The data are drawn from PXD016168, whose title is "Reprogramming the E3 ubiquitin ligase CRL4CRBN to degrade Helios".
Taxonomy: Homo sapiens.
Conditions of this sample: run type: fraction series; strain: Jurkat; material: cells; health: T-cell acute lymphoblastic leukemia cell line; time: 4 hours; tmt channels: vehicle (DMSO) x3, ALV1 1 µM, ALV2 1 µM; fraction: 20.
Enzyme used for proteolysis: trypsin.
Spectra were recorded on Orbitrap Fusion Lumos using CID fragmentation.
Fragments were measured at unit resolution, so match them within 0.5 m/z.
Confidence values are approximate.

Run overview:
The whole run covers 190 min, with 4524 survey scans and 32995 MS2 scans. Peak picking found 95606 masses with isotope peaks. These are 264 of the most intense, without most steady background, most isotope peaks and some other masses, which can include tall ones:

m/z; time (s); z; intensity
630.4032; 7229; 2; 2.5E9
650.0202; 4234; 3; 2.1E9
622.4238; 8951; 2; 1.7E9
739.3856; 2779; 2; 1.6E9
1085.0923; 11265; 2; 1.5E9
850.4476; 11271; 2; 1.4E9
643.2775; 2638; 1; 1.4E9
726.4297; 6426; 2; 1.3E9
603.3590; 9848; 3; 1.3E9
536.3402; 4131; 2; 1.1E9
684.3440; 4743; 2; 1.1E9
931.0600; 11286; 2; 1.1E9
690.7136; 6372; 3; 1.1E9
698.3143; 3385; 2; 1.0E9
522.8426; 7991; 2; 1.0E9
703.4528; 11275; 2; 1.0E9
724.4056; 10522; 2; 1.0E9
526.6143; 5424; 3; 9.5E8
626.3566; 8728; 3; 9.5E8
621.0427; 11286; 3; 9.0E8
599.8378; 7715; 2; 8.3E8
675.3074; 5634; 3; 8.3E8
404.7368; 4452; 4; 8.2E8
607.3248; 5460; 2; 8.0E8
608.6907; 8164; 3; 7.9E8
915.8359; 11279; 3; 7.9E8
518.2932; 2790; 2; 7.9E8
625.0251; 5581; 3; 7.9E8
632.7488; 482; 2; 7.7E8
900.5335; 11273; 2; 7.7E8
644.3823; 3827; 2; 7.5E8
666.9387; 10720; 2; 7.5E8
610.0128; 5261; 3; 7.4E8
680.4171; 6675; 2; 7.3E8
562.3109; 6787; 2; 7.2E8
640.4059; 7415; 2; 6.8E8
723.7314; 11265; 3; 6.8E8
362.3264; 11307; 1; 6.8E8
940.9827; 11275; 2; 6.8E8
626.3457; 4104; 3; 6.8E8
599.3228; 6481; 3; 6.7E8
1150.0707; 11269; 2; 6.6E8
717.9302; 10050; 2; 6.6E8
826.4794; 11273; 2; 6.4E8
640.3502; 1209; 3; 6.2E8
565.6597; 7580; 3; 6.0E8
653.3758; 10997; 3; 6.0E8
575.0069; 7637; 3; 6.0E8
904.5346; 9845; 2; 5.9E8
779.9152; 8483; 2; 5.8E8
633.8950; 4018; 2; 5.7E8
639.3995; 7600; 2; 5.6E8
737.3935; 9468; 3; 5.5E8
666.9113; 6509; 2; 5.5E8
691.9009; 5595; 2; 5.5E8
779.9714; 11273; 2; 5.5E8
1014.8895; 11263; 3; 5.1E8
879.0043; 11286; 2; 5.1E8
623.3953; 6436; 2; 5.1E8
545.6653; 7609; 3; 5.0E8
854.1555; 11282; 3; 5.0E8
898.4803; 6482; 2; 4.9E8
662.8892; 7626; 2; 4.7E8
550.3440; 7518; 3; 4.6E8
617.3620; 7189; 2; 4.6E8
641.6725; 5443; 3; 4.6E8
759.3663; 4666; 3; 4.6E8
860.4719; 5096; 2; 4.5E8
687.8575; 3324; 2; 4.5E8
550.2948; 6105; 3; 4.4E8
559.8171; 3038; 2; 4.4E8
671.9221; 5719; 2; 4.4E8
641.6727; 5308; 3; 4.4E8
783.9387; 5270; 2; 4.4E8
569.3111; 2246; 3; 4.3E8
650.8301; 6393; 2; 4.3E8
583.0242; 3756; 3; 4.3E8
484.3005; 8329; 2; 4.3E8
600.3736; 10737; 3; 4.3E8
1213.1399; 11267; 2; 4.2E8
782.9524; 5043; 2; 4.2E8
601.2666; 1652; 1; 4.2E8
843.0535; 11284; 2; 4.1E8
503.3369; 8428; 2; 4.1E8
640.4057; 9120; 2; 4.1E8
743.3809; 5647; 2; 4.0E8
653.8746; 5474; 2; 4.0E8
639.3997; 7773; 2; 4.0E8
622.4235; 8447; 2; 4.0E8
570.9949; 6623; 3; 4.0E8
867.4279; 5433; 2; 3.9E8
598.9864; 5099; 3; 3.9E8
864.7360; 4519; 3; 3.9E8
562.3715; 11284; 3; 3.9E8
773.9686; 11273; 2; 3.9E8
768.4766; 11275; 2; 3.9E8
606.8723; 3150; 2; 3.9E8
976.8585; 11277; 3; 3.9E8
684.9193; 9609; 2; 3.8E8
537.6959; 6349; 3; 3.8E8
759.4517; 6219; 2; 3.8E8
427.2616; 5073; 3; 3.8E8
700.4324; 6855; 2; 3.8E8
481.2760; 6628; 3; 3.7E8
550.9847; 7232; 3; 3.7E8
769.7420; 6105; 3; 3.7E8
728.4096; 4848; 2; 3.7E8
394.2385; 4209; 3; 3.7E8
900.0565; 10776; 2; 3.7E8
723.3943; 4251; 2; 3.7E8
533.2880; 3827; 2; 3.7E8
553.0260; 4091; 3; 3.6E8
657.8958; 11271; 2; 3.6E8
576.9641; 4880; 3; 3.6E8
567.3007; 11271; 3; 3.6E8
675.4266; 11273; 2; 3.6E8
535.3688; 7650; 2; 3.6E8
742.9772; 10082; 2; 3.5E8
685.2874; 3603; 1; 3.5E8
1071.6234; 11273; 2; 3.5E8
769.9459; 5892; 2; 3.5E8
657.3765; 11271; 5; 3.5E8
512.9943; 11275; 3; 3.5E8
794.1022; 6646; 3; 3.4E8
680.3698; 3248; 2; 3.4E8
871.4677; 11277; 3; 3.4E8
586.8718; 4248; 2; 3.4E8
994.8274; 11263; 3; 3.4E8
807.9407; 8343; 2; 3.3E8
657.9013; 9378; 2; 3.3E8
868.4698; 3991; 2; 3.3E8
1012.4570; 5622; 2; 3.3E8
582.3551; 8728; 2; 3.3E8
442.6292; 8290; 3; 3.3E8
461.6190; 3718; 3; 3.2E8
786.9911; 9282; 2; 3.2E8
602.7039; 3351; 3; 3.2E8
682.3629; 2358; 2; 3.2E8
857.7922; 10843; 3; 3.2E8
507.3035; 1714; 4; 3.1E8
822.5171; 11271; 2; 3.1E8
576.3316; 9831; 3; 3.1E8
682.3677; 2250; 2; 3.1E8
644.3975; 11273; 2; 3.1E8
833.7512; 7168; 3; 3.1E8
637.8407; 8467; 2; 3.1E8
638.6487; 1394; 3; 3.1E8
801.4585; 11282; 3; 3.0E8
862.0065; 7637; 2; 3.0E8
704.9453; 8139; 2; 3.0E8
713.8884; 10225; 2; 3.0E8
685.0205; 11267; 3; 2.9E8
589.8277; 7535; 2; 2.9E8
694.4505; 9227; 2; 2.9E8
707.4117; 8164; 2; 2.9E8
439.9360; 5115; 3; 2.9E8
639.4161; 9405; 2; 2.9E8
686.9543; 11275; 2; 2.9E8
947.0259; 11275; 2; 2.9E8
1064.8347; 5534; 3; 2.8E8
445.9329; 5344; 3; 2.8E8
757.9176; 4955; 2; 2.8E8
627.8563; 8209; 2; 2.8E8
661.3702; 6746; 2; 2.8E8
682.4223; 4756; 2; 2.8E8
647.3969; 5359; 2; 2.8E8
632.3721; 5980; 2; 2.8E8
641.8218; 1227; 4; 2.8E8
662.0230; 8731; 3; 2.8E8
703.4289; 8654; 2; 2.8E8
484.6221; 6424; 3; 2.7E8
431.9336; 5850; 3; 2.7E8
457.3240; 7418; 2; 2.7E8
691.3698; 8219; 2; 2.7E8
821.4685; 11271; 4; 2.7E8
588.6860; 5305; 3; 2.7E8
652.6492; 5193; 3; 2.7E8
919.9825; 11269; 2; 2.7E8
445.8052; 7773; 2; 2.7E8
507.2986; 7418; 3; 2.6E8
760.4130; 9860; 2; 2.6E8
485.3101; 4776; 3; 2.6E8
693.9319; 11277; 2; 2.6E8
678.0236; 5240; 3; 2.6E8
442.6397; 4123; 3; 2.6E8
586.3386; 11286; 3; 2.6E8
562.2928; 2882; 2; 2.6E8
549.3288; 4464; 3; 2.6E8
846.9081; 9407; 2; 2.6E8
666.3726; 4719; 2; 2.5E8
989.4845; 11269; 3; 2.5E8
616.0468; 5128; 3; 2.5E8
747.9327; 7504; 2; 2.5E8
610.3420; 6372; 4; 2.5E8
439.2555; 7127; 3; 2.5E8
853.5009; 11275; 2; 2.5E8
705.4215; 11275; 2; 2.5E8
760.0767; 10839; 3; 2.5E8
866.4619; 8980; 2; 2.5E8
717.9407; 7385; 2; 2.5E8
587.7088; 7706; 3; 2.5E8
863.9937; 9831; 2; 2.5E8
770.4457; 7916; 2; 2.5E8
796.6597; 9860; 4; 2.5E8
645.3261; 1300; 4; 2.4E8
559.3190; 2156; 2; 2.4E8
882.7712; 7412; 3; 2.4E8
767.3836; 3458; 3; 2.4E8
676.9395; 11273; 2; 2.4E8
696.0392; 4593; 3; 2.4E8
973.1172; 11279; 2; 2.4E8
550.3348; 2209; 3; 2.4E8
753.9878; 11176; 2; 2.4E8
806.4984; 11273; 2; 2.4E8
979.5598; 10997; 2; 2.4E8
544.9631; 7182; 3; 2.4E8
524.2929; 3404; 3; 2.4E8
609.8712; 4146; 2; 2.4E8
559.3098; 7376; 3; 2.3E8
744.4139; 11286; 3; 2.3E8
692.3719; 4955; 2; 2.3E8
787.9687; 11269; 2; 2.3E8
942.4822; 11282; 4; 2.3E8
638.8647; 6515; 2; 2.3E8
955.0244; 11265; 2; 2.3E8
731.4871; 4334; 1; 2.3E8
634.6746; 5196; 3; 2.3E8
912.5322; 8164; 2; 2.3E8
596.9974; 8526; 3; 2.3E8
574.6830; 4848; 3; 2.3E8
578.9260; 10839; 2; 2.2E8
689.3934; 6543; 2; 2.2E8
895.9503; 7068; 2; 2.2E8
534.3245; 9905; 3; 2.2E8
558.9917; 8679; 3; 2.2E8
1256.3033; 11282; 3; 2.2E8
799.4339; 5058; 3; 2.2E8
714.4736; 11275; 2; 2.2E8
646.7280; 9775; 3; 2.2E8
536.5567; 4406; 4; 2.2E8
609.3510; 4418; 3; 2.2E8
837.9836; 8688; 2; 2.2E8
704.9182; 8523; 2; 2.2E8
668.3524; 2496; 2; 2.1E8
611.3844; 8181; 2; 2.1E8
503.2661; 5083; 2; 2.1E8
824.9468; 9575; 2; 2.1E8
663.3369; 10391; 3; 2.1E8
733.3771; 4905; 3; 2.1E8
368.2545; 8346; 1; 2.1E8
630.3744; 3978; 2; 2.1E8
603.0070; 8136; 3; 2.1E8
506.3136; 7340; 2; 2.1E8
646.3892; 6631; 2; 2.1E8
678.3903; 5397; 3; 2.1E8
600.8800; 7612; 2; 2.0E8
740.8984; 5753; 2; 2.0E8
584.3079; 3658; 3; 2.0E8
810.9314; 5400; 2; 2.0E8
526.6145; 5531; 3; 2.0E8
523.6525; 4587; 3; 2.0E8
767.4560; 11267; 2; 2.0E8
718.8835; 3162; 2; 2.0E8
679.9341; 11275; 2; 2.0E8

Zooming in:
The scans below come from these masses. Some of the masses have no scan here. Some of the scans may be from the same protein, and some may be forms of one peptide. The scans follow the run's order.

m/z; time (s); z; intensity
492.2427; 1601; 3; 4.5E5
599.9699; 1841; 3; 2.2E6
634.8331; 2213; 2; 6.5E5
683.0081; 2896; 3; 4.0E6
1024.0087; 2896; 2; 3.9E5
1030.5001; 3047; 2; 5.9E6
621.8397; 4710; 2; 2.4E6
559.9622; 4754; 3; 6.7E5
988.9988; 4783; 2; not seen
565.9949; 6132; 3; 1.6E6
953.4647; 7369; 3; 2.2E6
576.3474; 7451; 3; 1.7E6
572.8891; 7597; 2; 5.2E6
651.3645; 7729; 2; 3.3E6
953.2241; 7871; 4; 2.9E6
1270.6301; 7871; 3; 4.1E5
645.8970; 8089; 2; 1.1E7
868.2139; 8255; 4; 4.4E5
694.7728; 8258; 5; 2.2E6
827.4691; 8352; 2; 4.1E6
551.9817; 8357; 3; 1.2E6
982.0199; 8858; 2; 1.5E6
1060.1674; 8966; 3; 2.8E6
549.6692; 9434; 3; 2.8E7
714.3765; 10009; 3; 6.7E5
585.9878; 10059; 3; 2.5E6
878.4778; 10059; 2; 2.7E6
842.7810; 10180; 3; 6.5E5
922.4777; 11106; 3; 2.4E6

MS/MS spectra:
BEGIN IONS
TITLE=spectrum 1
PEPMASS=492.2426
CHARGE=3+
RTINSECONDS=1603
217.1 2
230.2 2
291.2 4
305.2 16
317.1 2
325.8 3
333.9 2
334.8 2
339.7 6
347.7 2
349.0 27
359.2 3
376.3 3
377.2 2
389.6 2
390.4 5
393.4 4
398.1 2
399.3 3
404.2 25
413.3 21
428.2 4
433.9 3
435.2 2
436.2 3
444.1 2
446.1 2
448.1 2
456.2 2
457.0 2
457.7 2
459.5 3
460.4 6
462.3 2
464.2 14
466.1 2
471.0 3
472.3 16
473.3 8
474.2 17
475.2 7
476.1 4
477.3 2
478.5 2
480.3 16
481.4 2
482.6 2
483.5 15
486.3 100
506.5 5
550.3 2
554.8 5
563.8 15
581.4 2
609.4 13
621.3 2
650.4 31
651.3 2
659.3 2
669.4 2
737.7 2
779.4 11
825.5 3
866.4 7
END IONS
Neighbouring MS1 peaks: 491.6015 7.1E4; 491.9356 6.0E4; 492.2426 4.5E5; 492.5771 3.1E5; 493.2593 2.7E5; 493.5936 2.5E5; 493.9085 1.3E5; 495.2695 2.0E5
Assignment: [TMT6plex]-LEHSEWDSSR
ID confidence: 99%
Protein: Golgin subfamily B member 1 (GOLGB1, Q14789)
Assignments:
mz,ion
305.2,b3(2+)
325.8,y5(2+)
349.0,b4(2+)
390.4,y6(2+)
404.2,b5-H2O(2+)
413.3,b5(2+)
433.9,y7(2+)
464.2,y4
472.3,b2
486.3,prec-H2O(3+)
506.5,b6(2+)
563.8,b7(2+)
609.4,b3
650.4,y5
651.3,y5 13C
779.4,y6
825.5,b5
866.4,y7

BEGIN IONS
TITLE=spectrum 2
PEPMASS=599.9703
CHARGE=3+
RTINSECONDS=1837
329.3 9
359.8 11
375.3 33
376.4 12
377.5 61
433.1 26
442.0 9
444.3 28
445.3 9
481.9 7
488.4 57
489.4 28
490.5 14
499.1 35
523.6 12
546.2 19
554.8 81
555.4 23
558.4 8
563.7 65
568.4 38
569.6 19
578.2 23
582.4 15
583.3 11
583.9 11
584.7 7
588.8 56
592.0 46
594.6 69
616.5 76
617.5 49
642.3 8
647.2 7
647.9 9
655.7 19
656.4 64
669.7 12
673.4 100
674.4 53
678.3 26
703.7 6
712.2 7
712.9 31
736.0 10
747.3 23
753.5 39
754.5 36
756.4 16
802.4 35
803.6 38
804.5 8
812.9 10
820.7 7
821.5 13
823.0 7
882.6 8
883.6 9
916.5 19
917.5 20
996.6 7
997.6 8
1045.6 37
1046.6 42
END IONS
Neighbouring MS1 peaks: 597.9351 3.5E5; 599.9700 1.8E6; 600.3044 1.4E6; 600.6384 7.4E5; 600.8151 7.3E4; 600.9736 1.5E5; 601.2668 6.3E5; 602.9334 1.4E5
Assignment: [TMT6plex]-VDNDENEHQLSLR
ID confidence: 99%
Protein: Nucleophosmin (NPM1, P06748)
Assignments:
mz,ion
329.3,b1
375.3,y3
377.5,y6(2+)
442.0,y7(2+)
444.3,b2
445.3,b2 13C
488.4,y4
499.1,y8(2+)
523.6,b7(2+)
558.4,b3
563.7,y9(2+)
592.0,b8(2+)
616.5,y5
655.7,b9(2+)
673.4,b4
674.4,b4 13C
678.3,y11(2+)
753.5,y6
802.4,b5
803.6,b12-H2O(2+)
882.6,y7
916.5,b6
996.6,y8
1045.6,b7

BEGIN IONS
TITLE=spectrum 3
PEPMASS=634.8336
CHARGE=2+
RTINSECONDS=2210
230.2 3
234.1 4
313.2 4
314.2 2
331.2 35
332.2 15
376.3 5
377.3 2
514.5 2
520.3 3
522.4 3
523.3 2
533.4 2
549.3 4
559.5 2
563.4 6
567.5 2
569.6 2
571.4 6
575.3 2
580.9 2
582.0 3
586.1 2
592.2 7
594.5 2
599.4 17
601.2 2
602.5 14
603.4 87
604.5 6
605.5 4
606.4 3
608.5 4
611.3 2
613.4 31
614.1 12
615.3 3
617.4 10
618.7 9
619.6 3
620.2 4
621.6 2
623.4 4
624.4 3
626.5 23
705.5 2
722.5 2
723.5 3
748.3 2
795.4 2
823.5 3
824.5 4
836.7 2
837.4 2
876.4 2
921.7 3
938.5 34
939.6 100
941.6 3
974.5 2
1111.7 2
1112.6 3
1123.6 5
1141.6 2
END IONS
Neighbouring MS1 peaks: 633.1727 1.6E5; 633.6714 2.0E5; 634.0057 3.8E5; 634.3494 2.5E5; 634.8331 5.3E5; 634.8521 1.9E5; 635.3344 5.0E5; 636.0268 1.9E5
Assignment: unidentified

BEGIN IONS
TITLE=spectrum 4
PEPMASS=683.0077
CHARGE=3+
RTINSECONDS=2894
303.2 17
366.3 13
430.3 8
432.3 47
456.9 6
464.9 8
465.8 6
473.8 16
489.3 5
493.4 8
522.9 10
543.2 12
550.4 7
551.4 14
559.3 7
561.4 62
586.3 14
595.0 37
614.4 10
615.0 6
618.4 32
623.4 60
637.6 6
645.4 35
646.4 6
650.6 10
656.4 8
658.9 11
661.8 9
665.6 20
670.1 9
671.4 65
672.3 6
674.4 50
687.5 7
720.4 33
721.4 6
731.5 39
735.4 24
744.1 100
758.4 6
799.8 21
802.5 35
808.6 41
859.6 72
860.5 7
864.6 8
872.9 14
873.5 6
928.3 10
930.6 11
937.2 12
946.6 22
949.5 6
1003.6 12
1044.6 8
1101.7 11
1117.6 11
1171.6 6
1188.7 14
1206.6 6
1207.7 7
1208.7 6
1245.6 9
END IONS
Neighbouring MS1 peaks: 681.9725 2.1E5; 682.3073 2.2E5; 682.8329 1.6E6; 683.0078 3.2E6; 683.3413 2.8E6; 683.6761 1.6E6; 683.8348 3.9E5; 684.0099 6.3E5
Assignment: [TMT6plex]-VC[Carbamidomethyl]ELQSGNQQLEEQR
ID confidence: 99%
Protein: Centrobin (CNTROB, Q8N137)
Assignments:
mz,ion
303.2,y2
366.3,b4(2+)
432.3,y3
456.9,y7-H2O(2+)
473.8,b6(2+)
489.3,b2
493.4,b7-H2O(2+)
522.9,y8(2+)
550.4,b8-H2O(2+)
551.4,y9(2+)
561.4,y4
595.0,y10(2+)
614.4,b9-H2O(2+)
618.4,b3
623.4,b9(2+)
656.4,y5-H2O
658.9,y11(2+)
674.4,y5
687.5,b10(2+)
731.5,b4
744.1,b11(2+)
802.5,y6
808.6,b12(2+)
859.6,b5
860.5,b5 13C
872.9,b13(2+)
928.3,b14-H2O(2+)
930.6,y7
937.2,b14(2+)
946.6,b6
1003.6,b7
1044.6,y8
1101.7,y9
1117.6,b8
1171.6,y10-NH3
1188.7,y10
1245.6,b9

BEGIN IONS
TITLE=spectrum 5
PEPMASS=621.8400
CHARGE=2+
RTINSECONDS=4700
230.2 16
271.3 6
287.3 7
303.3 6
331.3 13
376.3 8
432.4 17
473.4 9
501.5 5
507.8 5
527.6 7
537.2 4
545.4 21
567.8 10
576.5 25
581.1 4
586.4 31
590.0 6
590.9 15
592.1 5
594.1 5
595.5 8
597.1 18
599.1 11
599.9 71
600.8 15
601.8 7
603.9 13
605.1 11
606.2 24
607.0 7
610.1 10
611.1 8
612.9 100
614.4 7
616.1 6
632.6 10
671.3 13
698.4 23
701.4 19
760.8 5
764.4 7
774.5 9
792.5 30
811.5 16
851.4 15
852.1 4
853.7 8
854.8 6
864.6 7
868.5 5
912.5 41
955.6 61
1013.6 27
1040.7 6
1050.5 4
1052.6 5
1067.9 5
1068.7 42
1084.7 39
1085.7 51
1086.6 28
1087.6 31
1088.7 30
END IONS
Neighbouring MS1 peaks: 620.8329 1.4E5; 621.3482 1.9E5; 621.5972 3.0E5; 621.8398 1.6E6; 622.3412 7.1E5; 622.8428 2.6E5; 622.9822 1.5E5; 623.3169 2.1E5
Assignment: [TMT6plex]-TTISC[Carbamidomethyl]YLR
ID confidence: 99%
Protein: Ubiquitin carboxyl-terminal hydrolase 34 (USP34, Q70CQ2)
Assignments:
mz,ion
271.3,y2-NH3
303.3,a1
331.3,b1
432.4,b2
545.4,b3
612.9,prec-H2O(2+)
614.4,b4-H2O
632.6,b4
698.4,y5
774.5,b5-H2O
792.5,b5
811.5,y6
912.5,y7
955.6,b6
1040.7,a7
1050.5,b7-H2O
1068.7,b7

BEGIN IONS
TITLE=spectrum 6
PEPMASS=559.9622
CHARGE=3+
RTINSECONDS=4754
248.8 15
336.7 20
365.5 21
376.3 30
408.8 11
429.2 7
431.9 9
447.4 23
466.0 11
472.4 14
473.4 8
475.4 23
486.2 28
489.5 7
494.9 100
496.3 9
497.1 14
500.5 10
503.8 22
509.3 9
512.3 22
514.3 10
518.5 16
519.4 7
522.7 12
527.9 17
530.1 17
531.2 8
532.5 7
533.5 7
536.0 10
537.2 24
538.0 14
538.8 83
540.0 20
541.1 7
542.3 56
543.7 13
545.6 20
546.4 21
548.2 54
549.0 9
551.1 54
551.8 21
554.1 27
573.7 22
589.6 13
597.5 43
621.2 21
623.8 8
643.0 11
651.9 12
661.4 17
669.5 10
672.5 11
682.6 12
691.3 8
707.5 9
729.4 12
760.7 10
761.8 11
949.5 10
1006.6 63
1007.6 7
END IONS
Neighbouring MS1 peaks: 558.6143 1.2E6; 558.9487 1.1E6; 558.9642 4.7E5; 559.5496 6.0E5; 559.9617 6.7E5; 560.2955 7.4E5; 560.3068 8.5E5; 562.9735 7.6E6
Assignment: no confident match

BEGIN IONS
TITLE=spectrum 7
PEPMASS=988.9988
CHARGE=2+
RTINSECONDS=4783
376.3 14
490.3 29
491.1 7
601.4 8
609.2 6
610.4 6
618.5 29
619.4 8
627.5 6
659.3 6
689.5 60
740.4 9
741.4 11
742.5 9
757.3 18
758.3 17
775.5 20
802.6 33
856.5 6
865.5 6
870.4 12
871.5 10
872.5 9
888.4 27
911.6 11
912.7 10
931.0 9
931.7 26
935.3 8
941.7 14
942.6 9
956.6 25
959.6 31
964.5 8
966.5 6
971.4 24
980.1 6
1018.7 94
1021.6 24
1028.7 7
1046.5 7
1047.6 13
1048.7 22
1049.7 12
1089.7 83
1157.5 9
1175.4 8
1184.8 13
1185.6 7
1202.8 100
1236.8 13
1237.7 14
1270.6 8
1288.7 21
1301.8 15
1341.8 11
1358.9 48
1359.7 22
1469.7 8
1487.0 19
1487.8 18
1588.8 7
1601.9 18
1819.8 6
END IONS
Assignment: C[Carbamidomethyl]SQDQGVLASELAQNK[TMT6plex]
ID confidence: 99%
Protein: Coiled-coil domain-containing protein 86 (CCDC86, Q9H6F5)
Assignments:
mz,ion
376.3,y1 or b3
490.3,y2
618.5,y3
659.3,b6-NH3
689.5,y4
757.3,b7-H2O
775.5,b7
802.6,y5
856.5,y14-H2O(2+)
865.5,y14(2+)
870.4,b8-H2O
888.4,b8
931.7,y6
959.6,b9
980.1,prec-H2O(2+)
1018.7,y7
1028.7,b10-H2O
1046.5,b10
1089.7,y8
1157.5,b11-H2O
1175.4,b11
1184.8,y9-H2O
1185.6,y9-H2O 13C
1202.8,y9
1270.6,b12-H2O
1288.7,b12
1301.8,y10
1341.8,b13-H2O or y11-NH3
1358.9,y11
1469.7,b14-H2O
1487.0,y12
1601.9,y13 or b15

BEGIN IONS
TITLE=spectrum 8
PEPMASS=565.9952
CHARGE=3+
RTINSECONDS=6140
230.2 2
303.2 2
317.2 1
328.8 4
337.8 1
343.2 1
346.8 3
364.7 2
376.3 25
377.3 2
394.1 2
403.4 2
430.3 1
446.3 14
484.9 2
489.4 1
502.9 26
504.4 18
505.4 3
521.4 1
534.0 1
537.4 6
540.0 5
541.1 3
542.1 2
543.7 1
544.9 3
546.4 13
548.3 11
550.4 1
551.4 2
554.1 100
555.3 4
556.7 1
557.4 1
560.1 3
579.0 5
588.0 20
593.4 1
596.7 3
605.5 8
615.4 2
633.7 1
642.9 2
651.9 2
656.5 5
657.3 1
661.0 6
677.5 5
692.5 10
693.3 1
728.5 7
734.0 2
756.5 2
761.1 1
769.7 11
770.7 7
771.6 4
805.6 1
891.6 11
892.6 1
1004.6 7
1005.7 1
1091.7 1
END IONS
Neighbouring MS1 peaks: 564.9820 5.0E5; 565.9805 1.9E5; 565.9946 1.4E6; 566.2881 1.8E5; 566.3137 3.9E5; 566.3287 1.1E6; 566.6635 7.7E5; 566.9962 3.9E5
Assignment: [TMT6plex]-GNN[Deamidated]VLYISTQK[TMT6plex]
ID confidence: 50%
Runners-up: [TMT6plex]-GN[Deamidated]NVLYISTQK[TMT6plex] - 45%
Same sequence; the site is what is uncertain.
Protein: U6 snRNA-associated Sm-like protein LSm6 (LSM6, P62312)
Assignments for the first candidate:
mz,ion
346.8,y4(2+)
376.3,y1
377.3,y1 13C
403.4,y5(2+)
446.3,b6(2+)
502.9,b7(2+)
504.4,y2
505.4,y2 13C
537.4,b8-H2O(2+)
546.4,b8(2+)
560.1,prec-H2O(3+)
588.0,b9-H2O(2+)
605.5,y3
651.9,b10-H2O(2+)
661.0,b10(2+)
692.5,y4
693.3,y4 13C
728.5,b5
891.6,b6
892.6,b6 13C
1004.6,b7
1005.7,b7 13C
1091.7,b8

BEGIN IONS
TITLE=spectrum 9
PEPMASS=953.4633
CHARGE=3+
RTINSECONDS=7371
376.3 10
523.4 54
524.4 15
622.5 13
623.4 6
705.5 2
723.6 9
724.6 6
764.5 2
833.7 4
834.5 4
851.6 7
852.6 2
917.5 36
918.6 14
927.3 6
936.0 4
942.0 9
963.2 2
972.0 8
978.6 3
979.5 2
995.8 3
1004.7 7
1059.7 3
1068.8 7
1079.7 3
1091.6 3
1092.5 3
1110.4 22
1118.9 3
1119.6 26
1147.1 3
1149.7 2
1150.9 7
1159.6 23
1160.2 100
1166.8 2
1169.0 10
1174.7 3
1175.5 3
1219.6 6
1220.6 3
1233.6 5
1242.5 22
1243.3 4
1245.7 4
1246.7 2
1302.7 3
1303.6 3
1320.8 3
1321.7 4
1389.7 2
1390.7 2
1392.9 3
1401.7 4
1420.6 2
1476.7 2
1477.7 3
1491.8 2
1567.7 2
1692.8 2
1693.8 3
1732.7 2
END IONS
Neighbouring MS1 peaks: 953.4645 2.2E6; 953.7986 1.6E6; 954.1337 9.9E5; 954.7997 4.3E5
Assignment: [TMT6plex]-VEQN[Deamidated]SEPC[Carbamidomethyl]AGSSSESDLQTVFK[TMT6plex]
ID confidence: 70%
Runners-up: [TMT6plex]-VEQ[Deamidated]NSEPC[Carbamidomethyl]AGSSSESDLQTVFK[TMT6plex] - 25%
Same sequence; the site is what is uncertain.
Protein: Putative E3 ubiquitin-protein ligase UBR7 (UBR7, Q8N806)
Assignments for the first candidate:
mz,ion
376.3,y1
523.4,y2
524.4,y2 13C
622.5,y3
623.4,y3 13C
705.5,y4-H2O
723.6,y4
724.6,y4 13C
833.7,y5-H2O
851.6,y5
852.6,y5 13C
917.5,b6
918.6,b6 13C
1004.7,b17(2+)
1110.4,b19-H2O(2+) or b19-NH3(2+)
1149.7,y8-NH3
1159.6,b20-H2O(2+)
1166.8,y8
1169.0,b20(2+)
1174.7,b8
1242.5,b21(2+)
1245.7,b9
1246.7,b9 13C
1302.7,b10
1303.6,b10 13C
1389.7,b11
1390.7,b11 13C
1476.7,b12
1692.8,b14

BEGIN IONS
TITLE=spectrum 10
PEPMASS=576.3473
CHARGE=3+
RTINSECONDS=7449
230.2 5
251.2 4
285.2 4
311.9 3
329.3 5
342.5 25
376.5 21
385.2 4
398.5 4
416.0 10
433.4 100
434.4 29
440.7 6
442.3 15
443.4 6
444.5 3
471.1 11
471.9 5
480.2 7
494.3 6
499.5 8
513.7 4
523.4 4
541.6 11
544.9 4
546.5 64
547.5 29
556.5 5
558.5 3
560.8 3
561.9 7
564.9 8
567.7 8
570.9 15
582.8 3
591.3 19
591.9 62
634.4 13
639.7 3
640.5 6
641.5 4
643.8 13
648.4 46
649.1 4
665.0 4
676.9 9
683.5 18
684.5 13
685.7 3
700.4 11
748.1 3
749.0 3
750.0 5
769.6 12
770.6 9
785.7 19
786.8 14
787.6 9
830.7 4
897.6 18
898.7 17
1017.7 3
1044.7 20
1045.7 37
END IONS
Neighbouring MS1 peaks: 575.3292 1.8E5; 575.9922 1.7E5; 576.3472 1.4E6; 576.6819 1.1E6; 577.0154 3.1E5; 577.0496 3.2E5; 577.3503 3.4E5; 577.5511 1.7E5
Assignment: [TMT6plex]-VLPTEQFHLGK[TMT6plex]
ID confidence: 99%
Protein: Probable ATP-dependent RNA helicase DDX56 (DDX56, Q9NY93)
Assignments:
mz,ion
329.3,b1
342.5,y4(2+)
376.5,y1
416.0,y5(2+)
433.4,y2
434.4,y2 13C
442.3,b2
443.4,b2 13C
546.5,y3
547.5,y3 13C
591.3,b8(2+)
634.4,y9-H2O(2+)
640.5,b4
643.8,y9(2+)
683.5,y4
769.6,b5
830.7,y5
897.6,b6
1044.7,b7

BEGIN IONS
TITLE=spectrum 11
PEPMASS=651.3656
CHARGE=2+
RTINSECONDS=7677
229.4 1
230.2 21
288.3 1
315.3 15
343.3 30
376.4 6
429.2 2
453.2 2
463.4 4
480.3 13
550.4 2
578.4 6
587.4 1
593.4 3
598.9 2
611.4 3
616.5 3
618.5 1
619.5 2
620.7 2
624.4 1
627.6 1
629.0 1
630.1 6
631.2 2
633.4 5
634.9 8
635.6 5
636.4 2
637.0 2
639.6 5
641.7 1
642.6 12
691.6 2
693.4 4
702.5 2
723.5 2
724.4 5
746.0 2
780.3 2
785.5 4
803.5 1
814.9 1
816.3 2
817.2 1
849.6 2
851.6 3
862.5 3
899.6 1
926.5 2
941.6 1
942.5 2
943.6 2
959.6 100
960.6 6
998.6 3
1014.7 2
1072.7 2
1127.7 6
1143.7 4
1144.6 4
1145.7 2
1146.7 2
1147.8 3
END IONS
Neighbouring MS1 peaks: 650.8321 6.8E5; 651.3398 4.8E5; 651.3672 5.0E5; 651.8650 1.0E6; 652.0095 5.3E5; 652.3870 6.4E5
Assignment: [TMT6plex]-IPPWQFER
ID confidence: 98%
Protein: DNA-directed RNA polymerase III subunit RPC8 (POLR3H, Q9Y535)
Assignments:
mz,ion
315.3,a1
343.3,b1
480.3,y7(2+)
642.6,prec-H2O(2+)
723.5,b4
851.6,b5
862.5,y6
959.6,y7
960.6,y7 13C
998.6,b6
1127.7,b7

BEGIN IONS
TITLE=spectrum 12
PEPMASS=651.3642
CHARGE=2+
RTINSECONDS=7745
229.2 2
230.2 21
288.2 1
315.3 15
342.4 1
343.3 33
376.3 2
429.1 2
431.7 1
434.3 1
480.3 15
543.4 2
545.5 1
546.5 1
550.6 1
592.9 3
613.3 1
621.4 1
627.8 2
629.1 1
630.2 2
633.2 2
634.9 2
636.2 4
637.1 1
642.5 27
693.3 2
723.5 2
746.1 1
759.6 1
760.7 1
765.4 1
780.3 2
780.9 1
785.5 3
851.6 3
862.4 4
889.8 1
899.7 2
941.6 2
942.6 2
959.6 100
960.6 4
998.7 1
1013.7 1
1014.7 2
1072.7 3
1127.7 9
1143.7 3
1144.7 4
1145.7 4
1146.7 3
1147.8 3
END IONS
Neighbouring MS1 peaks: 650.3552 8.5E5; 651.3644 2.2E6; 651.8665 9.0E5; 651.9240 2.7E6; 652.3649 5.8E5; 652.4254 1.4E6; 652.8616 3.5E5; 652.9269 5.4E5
Same precursor as scan 11. Recurring here: scan 11's b1, b4, b5, b6, b7, y6, y7 and y7(2+).
Assignment: [TMT6plex]-IPPWQFER
ID confidence: 99%
Protein: DNA-directed RNA polymerase III subunit RPC8 (POLR3H, Q9Y535)
Assignments:
mz,ion
315.3,a1
343.3,b1
480.3,y7(2+)
642.5,prec-H2O(2+)
723.5,b4
851.6,b5
862.4,y6
941.6,y7-H2O
942.6,y7-NH3
959.6,y7
960.6,y7 13C
998.7,b6
1127.7,b7

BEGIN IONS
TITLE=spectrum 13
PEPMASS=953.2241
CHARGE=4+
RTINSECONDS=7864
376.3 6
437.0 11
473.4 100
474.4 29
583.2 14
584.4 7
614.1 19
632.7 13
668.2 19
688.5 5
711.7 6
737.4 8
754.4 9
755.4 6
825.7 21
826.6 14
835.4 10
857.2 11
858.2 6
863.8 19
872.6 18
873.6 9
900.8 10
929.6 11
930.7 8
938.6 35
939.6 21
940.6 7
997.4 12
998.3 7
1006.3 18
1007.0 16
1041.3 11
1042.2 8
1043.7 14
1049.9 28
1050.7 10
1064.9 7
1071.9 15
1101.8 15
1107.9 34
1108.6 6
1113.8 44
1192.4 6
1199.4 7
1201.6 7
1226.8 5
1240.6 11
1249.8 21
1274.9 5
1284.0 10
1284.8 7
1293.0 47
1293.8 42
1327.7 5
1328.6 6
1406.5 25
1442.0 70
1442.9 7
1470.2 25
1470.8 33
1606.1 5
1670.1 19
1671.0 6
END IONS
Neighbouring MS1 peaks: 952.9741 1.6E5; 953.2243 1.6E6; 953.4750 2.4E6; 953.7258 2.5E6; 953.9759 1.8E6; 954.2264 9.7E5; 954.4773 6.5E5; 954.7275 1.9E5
Assignment: [TMT6plex]-HLDMVLPEVASSC[Carbamidomethyl]GPSTSPSNTSPEAGPSSQPK[TMT6plex]
ID confidence: 99%
Protein: Inositol hexakisphosphate kinase 1 (IP6K1, Q92551)
Assignments:
mz,ion
376.3,y1
437.0,y6(2+)
473.4,y2
474.4,y2 13C
583.2,b8(2+)
614.1,y10(2+)
632.7,b9(2+)
668.2,b10(2+)
688.5,y4
711.7,b11(2+)
825.7,b5
826.6,b5 13C
835.4,b13(2+)
857.2,y15(2+)
863.8,b14(2+)
872.6,y6
873.6,y6 13C
900.8,y16(2+)
929.6,y7
930.7,y7 13C
938.6,b6
939.6,b6 13C
1006.3,b17(2+)
1049.9,b18(2+)
1071.9,y20(2+)
1226.8,y10
1293.0,b23(2+)
1470.2,b27(2+)

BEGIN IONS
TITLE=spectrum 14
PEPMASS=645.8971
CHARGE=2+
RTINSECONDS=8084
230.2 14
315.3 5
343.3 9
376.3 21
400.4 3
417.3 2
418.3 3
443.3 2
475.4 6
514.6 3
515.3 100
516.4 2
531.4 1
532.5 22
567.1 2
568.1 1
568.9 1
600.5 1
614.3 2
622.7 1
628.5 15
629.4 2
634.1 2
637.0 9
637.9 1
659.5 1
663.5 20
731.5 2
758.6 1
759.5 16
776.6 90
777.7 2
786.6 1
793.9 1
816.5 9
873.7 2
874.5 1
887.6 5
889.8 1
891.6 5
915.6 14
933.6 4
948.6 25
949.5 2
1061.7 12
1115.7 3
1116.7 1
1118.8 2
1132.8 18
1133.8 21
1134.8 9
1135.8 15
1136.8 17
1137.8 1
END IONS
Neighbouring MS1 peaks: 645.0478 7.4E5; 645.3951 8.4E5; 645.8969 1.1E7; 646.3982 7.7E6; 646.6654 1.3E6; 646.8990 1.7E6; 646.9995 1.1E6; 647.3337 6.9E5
Assignment: [TMT6plex]-LGDIMGVK[TMT6plex]
ID confidence: 99%
Protein: Pre-mRNA-splicing factor ATP-dependent RNA helicase PRP16 (DHX38, Q92620)
Assignments:
mz,ion
315.3,a1
343.3,b1
376.3,y1
400.4,b2
475.4,y2
515.3,b3
516.4,b3 13C
532.5,y3
628.5,b4
629.4,b4 13C
637.0,prec-H2O(2+)
663.5,y4
759.5,b5
776.6,y5
777.7,y5 13C
816.5,b6
873.7,y6-H2O
887.6,a7
891.6,y6
915.6,b7
948.6,y7
949.5,y7 13C

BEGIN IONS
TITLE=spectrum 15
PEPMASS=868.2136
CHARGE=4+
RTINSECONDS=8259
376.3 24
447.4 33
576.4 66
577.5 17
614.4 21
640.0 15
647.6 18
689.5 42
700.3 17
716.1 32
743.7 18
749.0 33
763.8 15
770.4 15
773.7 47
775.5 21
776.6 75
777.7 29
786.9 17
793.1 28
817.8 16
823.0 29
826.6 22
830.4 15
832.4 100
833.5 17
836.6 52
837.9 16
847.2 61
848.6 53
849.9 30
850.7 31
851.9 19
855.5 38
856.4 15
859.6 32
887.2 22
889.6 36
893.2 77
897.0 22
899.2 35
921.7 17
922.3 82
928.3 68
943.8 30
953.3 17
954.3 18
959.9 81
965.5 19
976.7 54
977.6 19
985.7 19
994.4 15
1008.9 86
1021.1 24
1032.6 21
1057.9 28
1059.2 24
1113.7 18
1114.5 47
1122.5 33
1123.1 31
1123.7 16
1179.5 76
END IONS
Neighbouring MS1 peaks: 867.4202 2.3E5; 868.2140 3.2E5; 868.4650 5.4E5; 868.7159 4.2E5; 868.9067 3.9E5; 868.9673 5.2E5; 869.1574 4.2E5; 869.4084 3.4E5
Assignment: [TMT6plex]-RLDYESQTAHDNLLTEQIHSLSIEAK[TMT6plex]
ID confidence: 99%
Protein: Golgin subfamily B member 1 (GOLGB1, Q14789)
Assignments:
mz,ion
376.3,y1
447.4,y2
576.4,y3
577.5,y3 13C
614.4,b3
647.6,b9(2+)
689.5,y4
716.1,b10(2+)
749.0,b17(3+)
773.7,b11(2+)
776.6,y5
777.7,y5 13C
793.1,y12(2+)
830.4,b12(2+)
832.4,b19(3+)
887.2,b13(2+)
889.6,y6
943.8,b14(2+)
954.3,y15-H2O(2+)
965.5,a6 or b23(3+)
976.7,y7
977.6,y7 13C
1008.9,b24(3+)
1113.7,y8
1122.5,b17(2+)
1179.5,b18(2+)

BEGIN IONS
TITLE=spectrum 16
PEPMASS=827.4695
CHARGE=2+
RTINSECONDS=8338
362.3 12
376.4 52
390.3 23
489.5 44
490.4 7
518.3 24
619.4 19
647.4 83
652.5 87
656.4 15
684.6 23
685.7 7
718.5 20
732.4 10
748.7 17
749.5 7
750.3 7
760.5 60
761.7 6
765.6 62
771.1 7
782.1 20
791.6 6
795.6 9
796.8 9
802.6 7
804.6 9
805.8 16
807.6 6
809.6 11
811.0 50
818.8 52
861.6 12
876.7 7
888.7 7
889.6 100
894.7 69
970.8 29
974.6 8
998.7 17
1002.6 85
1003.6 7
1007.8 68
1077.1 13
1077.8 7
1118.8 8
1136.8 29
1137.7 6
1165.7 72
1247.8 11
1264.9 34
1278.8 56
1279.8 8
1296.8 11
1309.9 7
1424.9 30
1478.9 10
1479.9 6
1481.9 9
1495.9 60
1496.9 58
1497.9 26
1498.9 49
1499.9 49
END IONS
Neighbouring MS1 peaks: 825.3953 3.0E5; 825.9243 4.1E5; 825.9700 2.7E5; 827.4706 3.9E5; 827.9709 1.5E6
Assignment: [TMT6plex]-C[Carbamidomethyl]QEIEIYLK[TMT6plex]
ID confidence: 99%
Protein: Golgin subfamily B member 1 (GOLGB1, Q14789)
Assignments:
mz,ion
362.3,a1
376.4,y1
390.3,b1
489.5,y2
518.3,b2
619.4,a3
647.4,b3
652.5,y3
748.7,y4-NH3
749.5,y4-NH3 13C
760.5,b4
761.7,b4 13C
765.6,y4
818.8,prec-H2O(2+)
861.6,a5
876.7,y5-H2O
889.6,b5
894.7,y5
974.6,a6
1002.6,b6
1003.6,b6 13C
1007.8,y6
1118.8,y7-H2O
1136.8,y7
1165.7,b7
1247.8,y8-NH3
1264.9,y8
1278.8,b8
1279.8,b8 13C

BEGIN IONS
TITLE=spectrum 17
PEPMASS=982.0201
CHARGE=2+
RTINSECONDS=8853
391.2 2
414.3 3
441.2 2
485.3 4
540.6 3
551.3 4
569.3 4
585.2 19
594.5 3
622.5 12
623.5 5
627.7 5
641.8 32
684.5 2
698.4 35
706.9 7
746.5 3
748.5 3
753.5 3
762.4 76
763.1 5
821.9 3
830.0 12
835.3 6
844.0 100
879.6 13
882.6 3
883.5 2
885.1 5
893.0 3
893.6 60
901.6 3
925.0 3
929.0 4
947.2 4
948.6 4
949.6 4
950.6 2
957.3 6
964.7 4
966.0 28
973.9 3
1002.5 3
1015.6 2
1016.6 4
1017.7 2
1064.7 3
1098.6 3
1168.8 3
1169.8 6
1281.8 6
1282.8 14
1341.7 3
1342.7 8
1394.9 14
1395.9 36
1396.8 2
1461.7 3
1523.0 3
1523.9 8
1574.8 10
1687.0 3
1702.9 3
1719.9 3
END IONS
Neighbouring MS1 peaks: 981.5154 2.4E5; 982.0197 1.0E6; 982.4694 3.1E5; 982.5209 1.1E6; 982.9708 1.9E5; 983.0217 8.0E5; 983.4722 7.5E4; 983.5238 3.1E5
Assignment: [TMT6plex]-AIAHPYSQALIQYVC[Carbamidomethyl]
ID confidence: 99%
Protein: Transcription elongation factor SPT6 (SUPT6H, Q7KZ85)
Assignments:
mz,ion
414.3,b2
441.2,y3
485.3,b3
551.3,y4-H2O
569.3,y4
585.2,b9(2+)
594.5,a4
622.5,b4
623.5,b4 13C
641.8,b10(2+)
698.4,b11(2+)
762.4,b12(2+)
882.6,b6
1168.8,b9
1281.8,b10
1341.7,y11
1394.9,b11
1461.7,y12-NH3
1523.0,b12

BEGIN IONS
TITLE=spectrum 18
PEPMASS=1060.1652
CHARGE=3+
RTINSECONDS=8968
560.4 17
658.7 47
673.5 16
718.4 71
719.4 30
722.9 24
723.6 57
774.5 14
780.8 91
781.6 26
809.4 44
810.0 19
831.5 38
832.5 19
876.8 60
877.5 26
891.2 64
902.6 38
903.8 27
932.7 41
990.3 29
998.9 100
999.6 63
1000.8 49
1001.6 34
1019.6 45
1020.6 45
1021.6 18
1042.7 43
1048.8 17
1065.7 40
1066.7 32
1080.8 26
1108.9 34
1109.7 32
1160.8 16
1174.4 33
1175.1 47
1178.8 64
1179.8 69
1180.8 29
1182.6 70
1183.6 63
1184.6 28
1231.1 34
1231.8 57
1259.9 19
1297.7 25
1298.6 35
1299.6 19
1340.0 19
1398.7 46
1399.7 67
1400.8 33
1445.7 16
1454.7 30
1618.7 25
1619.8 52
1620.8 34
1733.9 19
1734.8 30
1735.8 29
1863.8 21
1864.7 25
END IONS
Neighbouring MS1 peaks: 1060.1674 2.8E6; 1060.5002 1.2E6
Assignment: [TMT6plex]-TTQLTQ[Deamidated]YLHEDGYTDYGMIGC[Carbamidomethyl]TQPR
ID confidence: 40%
Protein: Pre-mRNA-splicing factor ATP-dependent RNA helicase PRP16 (DHX38, Q92620), if the peptide is right
Assignments:
mz,ion
560.4,b3
673.5,b4
718.4,y6
719.4,y6 13C
723.6,b10(2+)
774.5,b5
809.4,b12(2+)
831.5,y7
832.5,y7 13C
891.2,b13(2+)
990.3,b15-H2O(2+)
998.9,b15(2+)
1019.6,y9
1080.8,b16(2+)
1108.9,b17(2+)
1179.8,b8
1180.8,b8 13C
1182.6,y10
1183.6,y10 13C
1231.1,b19(2+)
1259.9,b20(2+)
1297.7,y11
1340.0,b21(2+)
1398.7,y12
1618.7,y14
1733.9,y15

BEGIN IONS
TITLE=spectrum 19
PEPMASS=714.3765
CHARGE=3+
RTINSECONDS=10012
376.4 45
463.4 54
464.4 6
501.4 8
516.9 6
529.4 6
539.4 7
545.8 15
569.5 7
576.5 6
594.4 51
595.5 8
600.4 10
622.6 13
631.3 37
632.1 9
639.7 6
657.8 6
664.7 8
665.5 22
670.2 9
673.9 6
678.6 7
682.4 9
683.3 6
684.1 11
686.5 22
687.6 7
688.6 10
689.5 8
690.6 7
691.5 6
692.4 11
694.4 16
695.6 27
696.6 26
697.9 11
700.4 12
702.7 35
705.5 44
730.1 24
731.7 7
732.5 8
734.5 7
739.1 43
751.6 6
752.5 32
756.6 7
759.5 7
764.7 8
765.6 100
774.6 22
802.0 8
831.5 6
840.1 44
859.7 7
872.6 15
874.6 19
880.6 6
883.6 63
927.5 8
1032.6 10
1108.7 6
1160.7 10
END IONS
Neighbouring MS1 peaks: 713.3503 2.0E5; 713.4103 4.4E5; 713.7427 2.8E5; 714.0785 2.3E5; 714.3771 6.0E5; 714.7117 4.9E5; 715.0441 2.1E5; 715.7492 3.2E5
Assignment: [TMT6plex]-LWTELC[Carbamidomethyl]QTQSAMSK[TMT6plex]
ID confidence: 99%
Protein: Ubiquitin carboxyl-terminal hydrolase 34 (USP34, Q70CQ2)
Assignments:
mz,ion
376.4,y1
463.4,y2
464.4,y2 13C
501.4,a2
529.4,b2
594.4,y3
595.5,y3 13C
622.6,b8-H2O(2+)
631.3,b8(2+)
665.5,y4
686.5,b9-H2O(2+)
695.6,b9(2+)
730.1,b10-H2O(2+)
734.5,y5-H2O
739.1,b10(2+)
752.5,y5
756.6,y11(2+)
759.5,b4
765.6,b11-H2O(2+)
774.6,b11(2+)
840.1,b12(2+)
872.6,b5
874.6,b13-H2O(2+)
880.6,y6
883.6,b13(2+)
1032.6,b6
1160.7,b7

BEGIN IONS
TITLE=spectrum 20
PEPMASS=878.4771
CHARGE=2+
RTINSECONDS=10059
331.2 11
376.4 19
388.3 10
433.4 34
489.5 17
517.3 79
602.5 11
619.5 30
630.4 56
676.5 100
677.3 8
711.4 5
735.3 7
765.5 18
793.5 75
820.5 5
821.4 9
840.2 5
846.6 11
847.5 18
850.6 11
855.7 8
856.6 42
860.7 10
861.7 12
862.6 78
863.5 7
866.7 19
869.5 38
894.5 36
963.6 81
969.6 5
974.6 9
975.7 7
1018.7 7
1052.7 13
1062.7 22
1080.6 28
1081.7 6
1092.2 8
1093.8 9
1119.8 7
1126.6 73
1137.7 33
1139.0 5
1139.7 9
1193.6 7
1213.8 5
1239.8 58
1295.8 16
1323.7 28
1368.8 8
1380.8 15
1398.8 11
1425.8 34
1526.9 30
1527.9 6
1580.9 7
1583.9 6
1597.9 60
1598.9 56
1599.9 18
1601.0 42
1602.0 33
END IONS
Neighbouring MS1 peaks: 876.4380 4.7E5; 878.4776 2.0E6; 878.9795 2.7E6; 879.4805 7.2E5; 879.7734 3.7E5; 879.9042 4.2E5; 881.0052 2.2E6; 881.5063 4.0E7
Assignment: [TMT6plex]-TGELYTWGWGK[TMT6plex]
ID confidence: 99%
Protein: RCC1 domain-containing protein 1 (RCCD1, A6NED2)
Assignments:
mz,ion
331.2,b1
376.4,y1
388.3,b2
433.4,y2
489.5,a3
517.3,b3
602.5,a4 or y3-NH3
619.5,y3
630.4,b4
676.5,y4
677.3,y4 13C
765.5,a5
793.5,b5
862.6,y5
863.5,y5 13C
869.5,prec-H2O(2+)
894.5,b6
963.6,y6
1062.7,b7-H2O
1080.6,b7
1081.7,b7 13C
1126.6,y7
1137.7,b8
1239.8,y8
1323.7,b9
1368.8,y9
1380.8,b10
1425.8,y10

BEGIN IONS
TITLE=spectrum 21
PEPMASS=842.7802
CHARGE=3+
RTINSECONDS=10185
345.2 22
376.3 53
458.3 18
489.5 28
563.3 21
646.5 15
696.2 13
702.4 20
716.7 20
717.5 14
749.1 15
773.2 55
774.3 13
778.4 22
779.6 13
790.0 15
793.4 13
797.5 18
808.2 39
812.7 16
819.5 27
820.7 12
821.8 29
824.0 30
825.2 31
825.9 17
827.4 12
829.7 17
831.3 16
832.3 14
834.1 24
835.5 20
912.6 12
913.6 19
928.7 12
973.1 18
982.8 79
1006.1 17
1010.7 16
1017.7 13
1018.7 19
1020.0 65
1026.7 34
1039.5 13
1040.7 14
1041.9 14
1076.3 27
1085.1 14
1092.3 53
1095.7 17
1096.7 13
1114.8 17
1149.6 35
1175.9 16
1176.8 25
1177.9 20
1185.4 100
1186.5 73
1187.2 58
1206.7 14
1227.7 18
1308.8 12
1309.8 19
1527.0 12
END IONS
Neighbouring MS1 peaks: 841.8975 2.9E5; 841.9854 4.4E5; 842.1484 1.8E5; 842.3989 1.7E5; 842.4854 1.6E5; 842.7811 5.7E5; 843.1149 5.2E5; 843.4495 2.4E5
Assignment: [TMT6plex]-DMSPLRPQNYLFGC[Carbamidomethyl]ELK[TMT6plex]
ID confidence: 99%
Protein: Nucleophosmin (NPM1, P06748)
Assignments:
mz,ion
345.2,b1
376.3,y1
458.3,b2-H2O
489.5,y2
563.3,b3
716.7,b10(2+)
773.2,b11(2+) or b5
778.4,y4
835.5,y5
982.8,y14(2+)
1010.7,b15-H2O(2+)
1020.0,b15(2+)
1076.3,b16(2+)
1095.7,y7
1096.7,y7 13C

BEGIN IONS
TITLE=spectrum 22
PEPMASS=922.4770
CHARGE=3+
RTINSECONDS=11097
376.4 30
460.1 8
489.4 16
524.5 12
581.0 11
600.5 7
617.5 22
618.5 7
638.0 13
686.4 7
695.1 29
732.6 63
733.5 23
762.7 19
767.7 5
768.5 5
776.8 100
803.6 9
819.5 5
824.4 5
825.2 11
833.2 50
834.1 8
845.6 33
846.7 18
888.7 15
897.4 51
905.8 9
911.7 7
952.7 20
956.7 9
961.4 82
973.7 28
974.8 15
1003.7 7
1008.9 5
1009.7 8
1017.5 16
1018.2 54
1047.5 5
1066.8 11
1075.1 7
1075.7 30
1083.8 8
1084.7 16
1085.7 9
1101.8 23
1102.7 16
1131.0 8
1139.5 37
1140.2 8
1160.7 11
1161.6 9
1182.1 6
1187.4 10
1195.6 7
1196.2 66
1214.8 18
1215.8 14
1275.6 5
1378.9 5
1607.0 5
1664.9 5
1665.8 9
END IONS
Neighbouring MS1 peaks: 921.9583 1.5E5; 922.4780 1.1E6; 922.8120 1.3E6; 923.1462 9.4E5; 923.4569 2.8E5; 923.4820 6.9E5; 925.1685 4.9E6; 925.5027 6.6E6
Assignment: [TMT6plex]-DFSSHDEINNYLQQIDQLK[TMT6plex]
ID confidence: 99%
Protein: Golgin subfamily B member 1 (GOLGB1, Q14789)
Assignments:
mz,ion
376.4,y1
489.4,y2
524.5,b7(2+)
581.0,b8(2+)
600.5,y3-NH3
617.5,y3
618.5,y3 13C
638.0,b9(2+)
695.1,b10(2+)
732.6,y4
733.5,y4 13C
776.8,b11(2+)
803.6,y11(2+)
833.2,b12(2+)
845.6,y5
846.7,y5 13C
897.4,b13(2+)
956.7,y6-NH3
961.4,b14(2+)
973.7,y6
974.8,y6 13C
1017.5,b15(2+)
1047.5,b7
1075.1,b16(2+)
1083.8,y7-H2O
1084.7,y7-NH3
1085.7,y7-NH3 13C
1101.8,y7
1102.7,y7 13C
1139.5,b17(2+)
1160.7,b8
1161.6,b8 13C
1195.6,b18(2+)
1214.8,y8
1215.8,y8 13C
1664.9,b12

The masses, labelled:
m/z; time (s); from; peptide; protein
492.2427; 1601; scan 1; [TMT6plex]-LEHSEWDSSR; GOLGB1
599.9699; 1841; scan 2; [TMT6plex]-VDNDENEHQLSLR; NPM1
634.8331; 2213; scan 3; unknown; -
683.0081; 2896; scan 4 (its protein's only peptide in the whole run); [TMT6plex]-VC[Carbamidomethyl]ELQSGNQQLEEQR; CNTROB (rests on one peptide)
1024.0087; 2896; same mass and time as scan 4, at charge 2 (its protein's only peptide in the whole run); [TMT6plex]-VC[Carbamidomethyl]ELQSGNQQLEEQR; CNTROB (rests on one peptide)
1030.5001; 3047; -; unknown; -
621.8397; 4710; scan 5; [TMT6plex]-TTISC[Carbamidomethyl]YLR; USP34
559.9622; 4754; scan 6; unknown; -
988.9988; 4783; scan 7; C[Carbamidomethyl]SQDQGVLASELAQNK[TMT6plex]; CCDC86
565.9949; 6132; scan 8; [TMT6plex]-GNN[Deamidated]VLYISTQK[TMT6plex] (site uncertain); LSM6
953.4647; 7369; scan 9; [TMT6plex]-VEQN[Deamidated]SEPC[Carbamidomethyl]AGSSSESDLQTVFK[TMT6plex] (site uncertain); UBR7
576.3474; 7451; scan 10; [TMT6plex]-VLPTEQFHLGK[TMT6plex]; DDX56
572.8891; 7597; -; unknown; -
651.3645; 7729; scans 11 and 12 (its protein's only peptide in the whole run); [TMT6plex]-IPPWQFER; POLR3H (rests on one peptide)
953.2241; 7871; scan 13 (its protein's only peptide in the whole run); [TMT6plex]-HLDMVLPEVASSC[Carbamidomethyl]GPSTSPSNTSPEAGPSSQPK[TMT6plex]; IP6K1 (rests on one peptide)
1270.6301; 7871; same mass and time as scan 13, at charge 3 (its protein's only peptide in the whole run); [TMT6plex]-HLDMVLPEVASSC[Carbamidomethyl]GPSTSPSNTSPEAGPSSQPK[TMT6plex]; IP6K1 (rests on one peptide)
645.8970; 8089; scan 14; [TMT6plex]-LGDIMGVK[TMT6plex]; DHX38
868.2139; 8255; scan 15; [TMT6plex]-RLDYESQTAHDNLLTEQIHSLSIEAK[TMT6plex]; GOLGB1
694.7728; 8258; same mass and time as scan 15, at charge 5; [TMT6plex]-RLDYESQTAHDNLLTEQIHSLSIEAK[TMT6plex]; GOLGB1
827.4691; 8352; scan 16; [TMT6plex]-C[Carbamidomethyl]QEIEIYLK[TMT6plex]; GOLGB1
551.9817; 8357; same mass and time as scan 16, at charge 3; [TMT6plex]-C[Carbamidomethyl]QEIEIYLK[TMT6plex]; GOLGB1
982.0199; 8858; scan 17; [TMT6plex]-AIAHPYSQALIQYVC[Carbamidomethyl]; SUPT6H
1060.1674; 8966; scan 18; [TMT6plex]-TTQLTQ[Deamidated]YLHEDGYTDYGMIGC[Carbamidomethyl]TQPR (only a guess); DHX38, if the peptide is right
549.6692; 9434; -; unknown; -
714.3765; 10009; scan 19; [TMT6plex]-LWTELC[Carbamidomethyl]QTQSAMSK[TMT6plex]; USP34
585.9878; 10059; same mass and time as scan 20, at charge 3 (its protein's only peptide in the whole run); [TMT6plex]-TGELYTWGWGK[TMT6plex]; RCCD1 (rests on one peptide)
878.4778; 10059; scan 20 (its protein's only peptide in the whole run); [TMT6plex]-TGELYTWGWGK[TMT6plex]; RCCD1 (rests on one peptide)
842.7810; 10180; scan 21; [TMT6plex]-DMSPLRPQNYLFGC[Carbamidomethyl]ELK[TMT6plex]; NPM1
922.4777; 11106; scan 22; [TMT6plex]-DFSSHDEINNYLQQIDQLK[TMT6plex]; GOLGB1

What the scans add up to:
- Scans 1, 15, 16 and 22: 4 peptides of Golgin subfamily B member 1 (GOLGB1, Q14789). These scans cover residues 781-806, 1055-1063, 1828-1846 and 3181-3190 of its 3259 residues.
- Scans 2 and 21: 2 peptides of Nucleophosmin (NPM1, P06748). These scans cover residues 8-24 and 33-45 of its 294 residues.
- Scans 5 and 19: 2 peptides of Ubiquitin carboxyl-terminal hydrolase 34 (USP34, Q70CQ2). These scans cover residues 2927-2934 and 3188-3201 of its 3546 residues.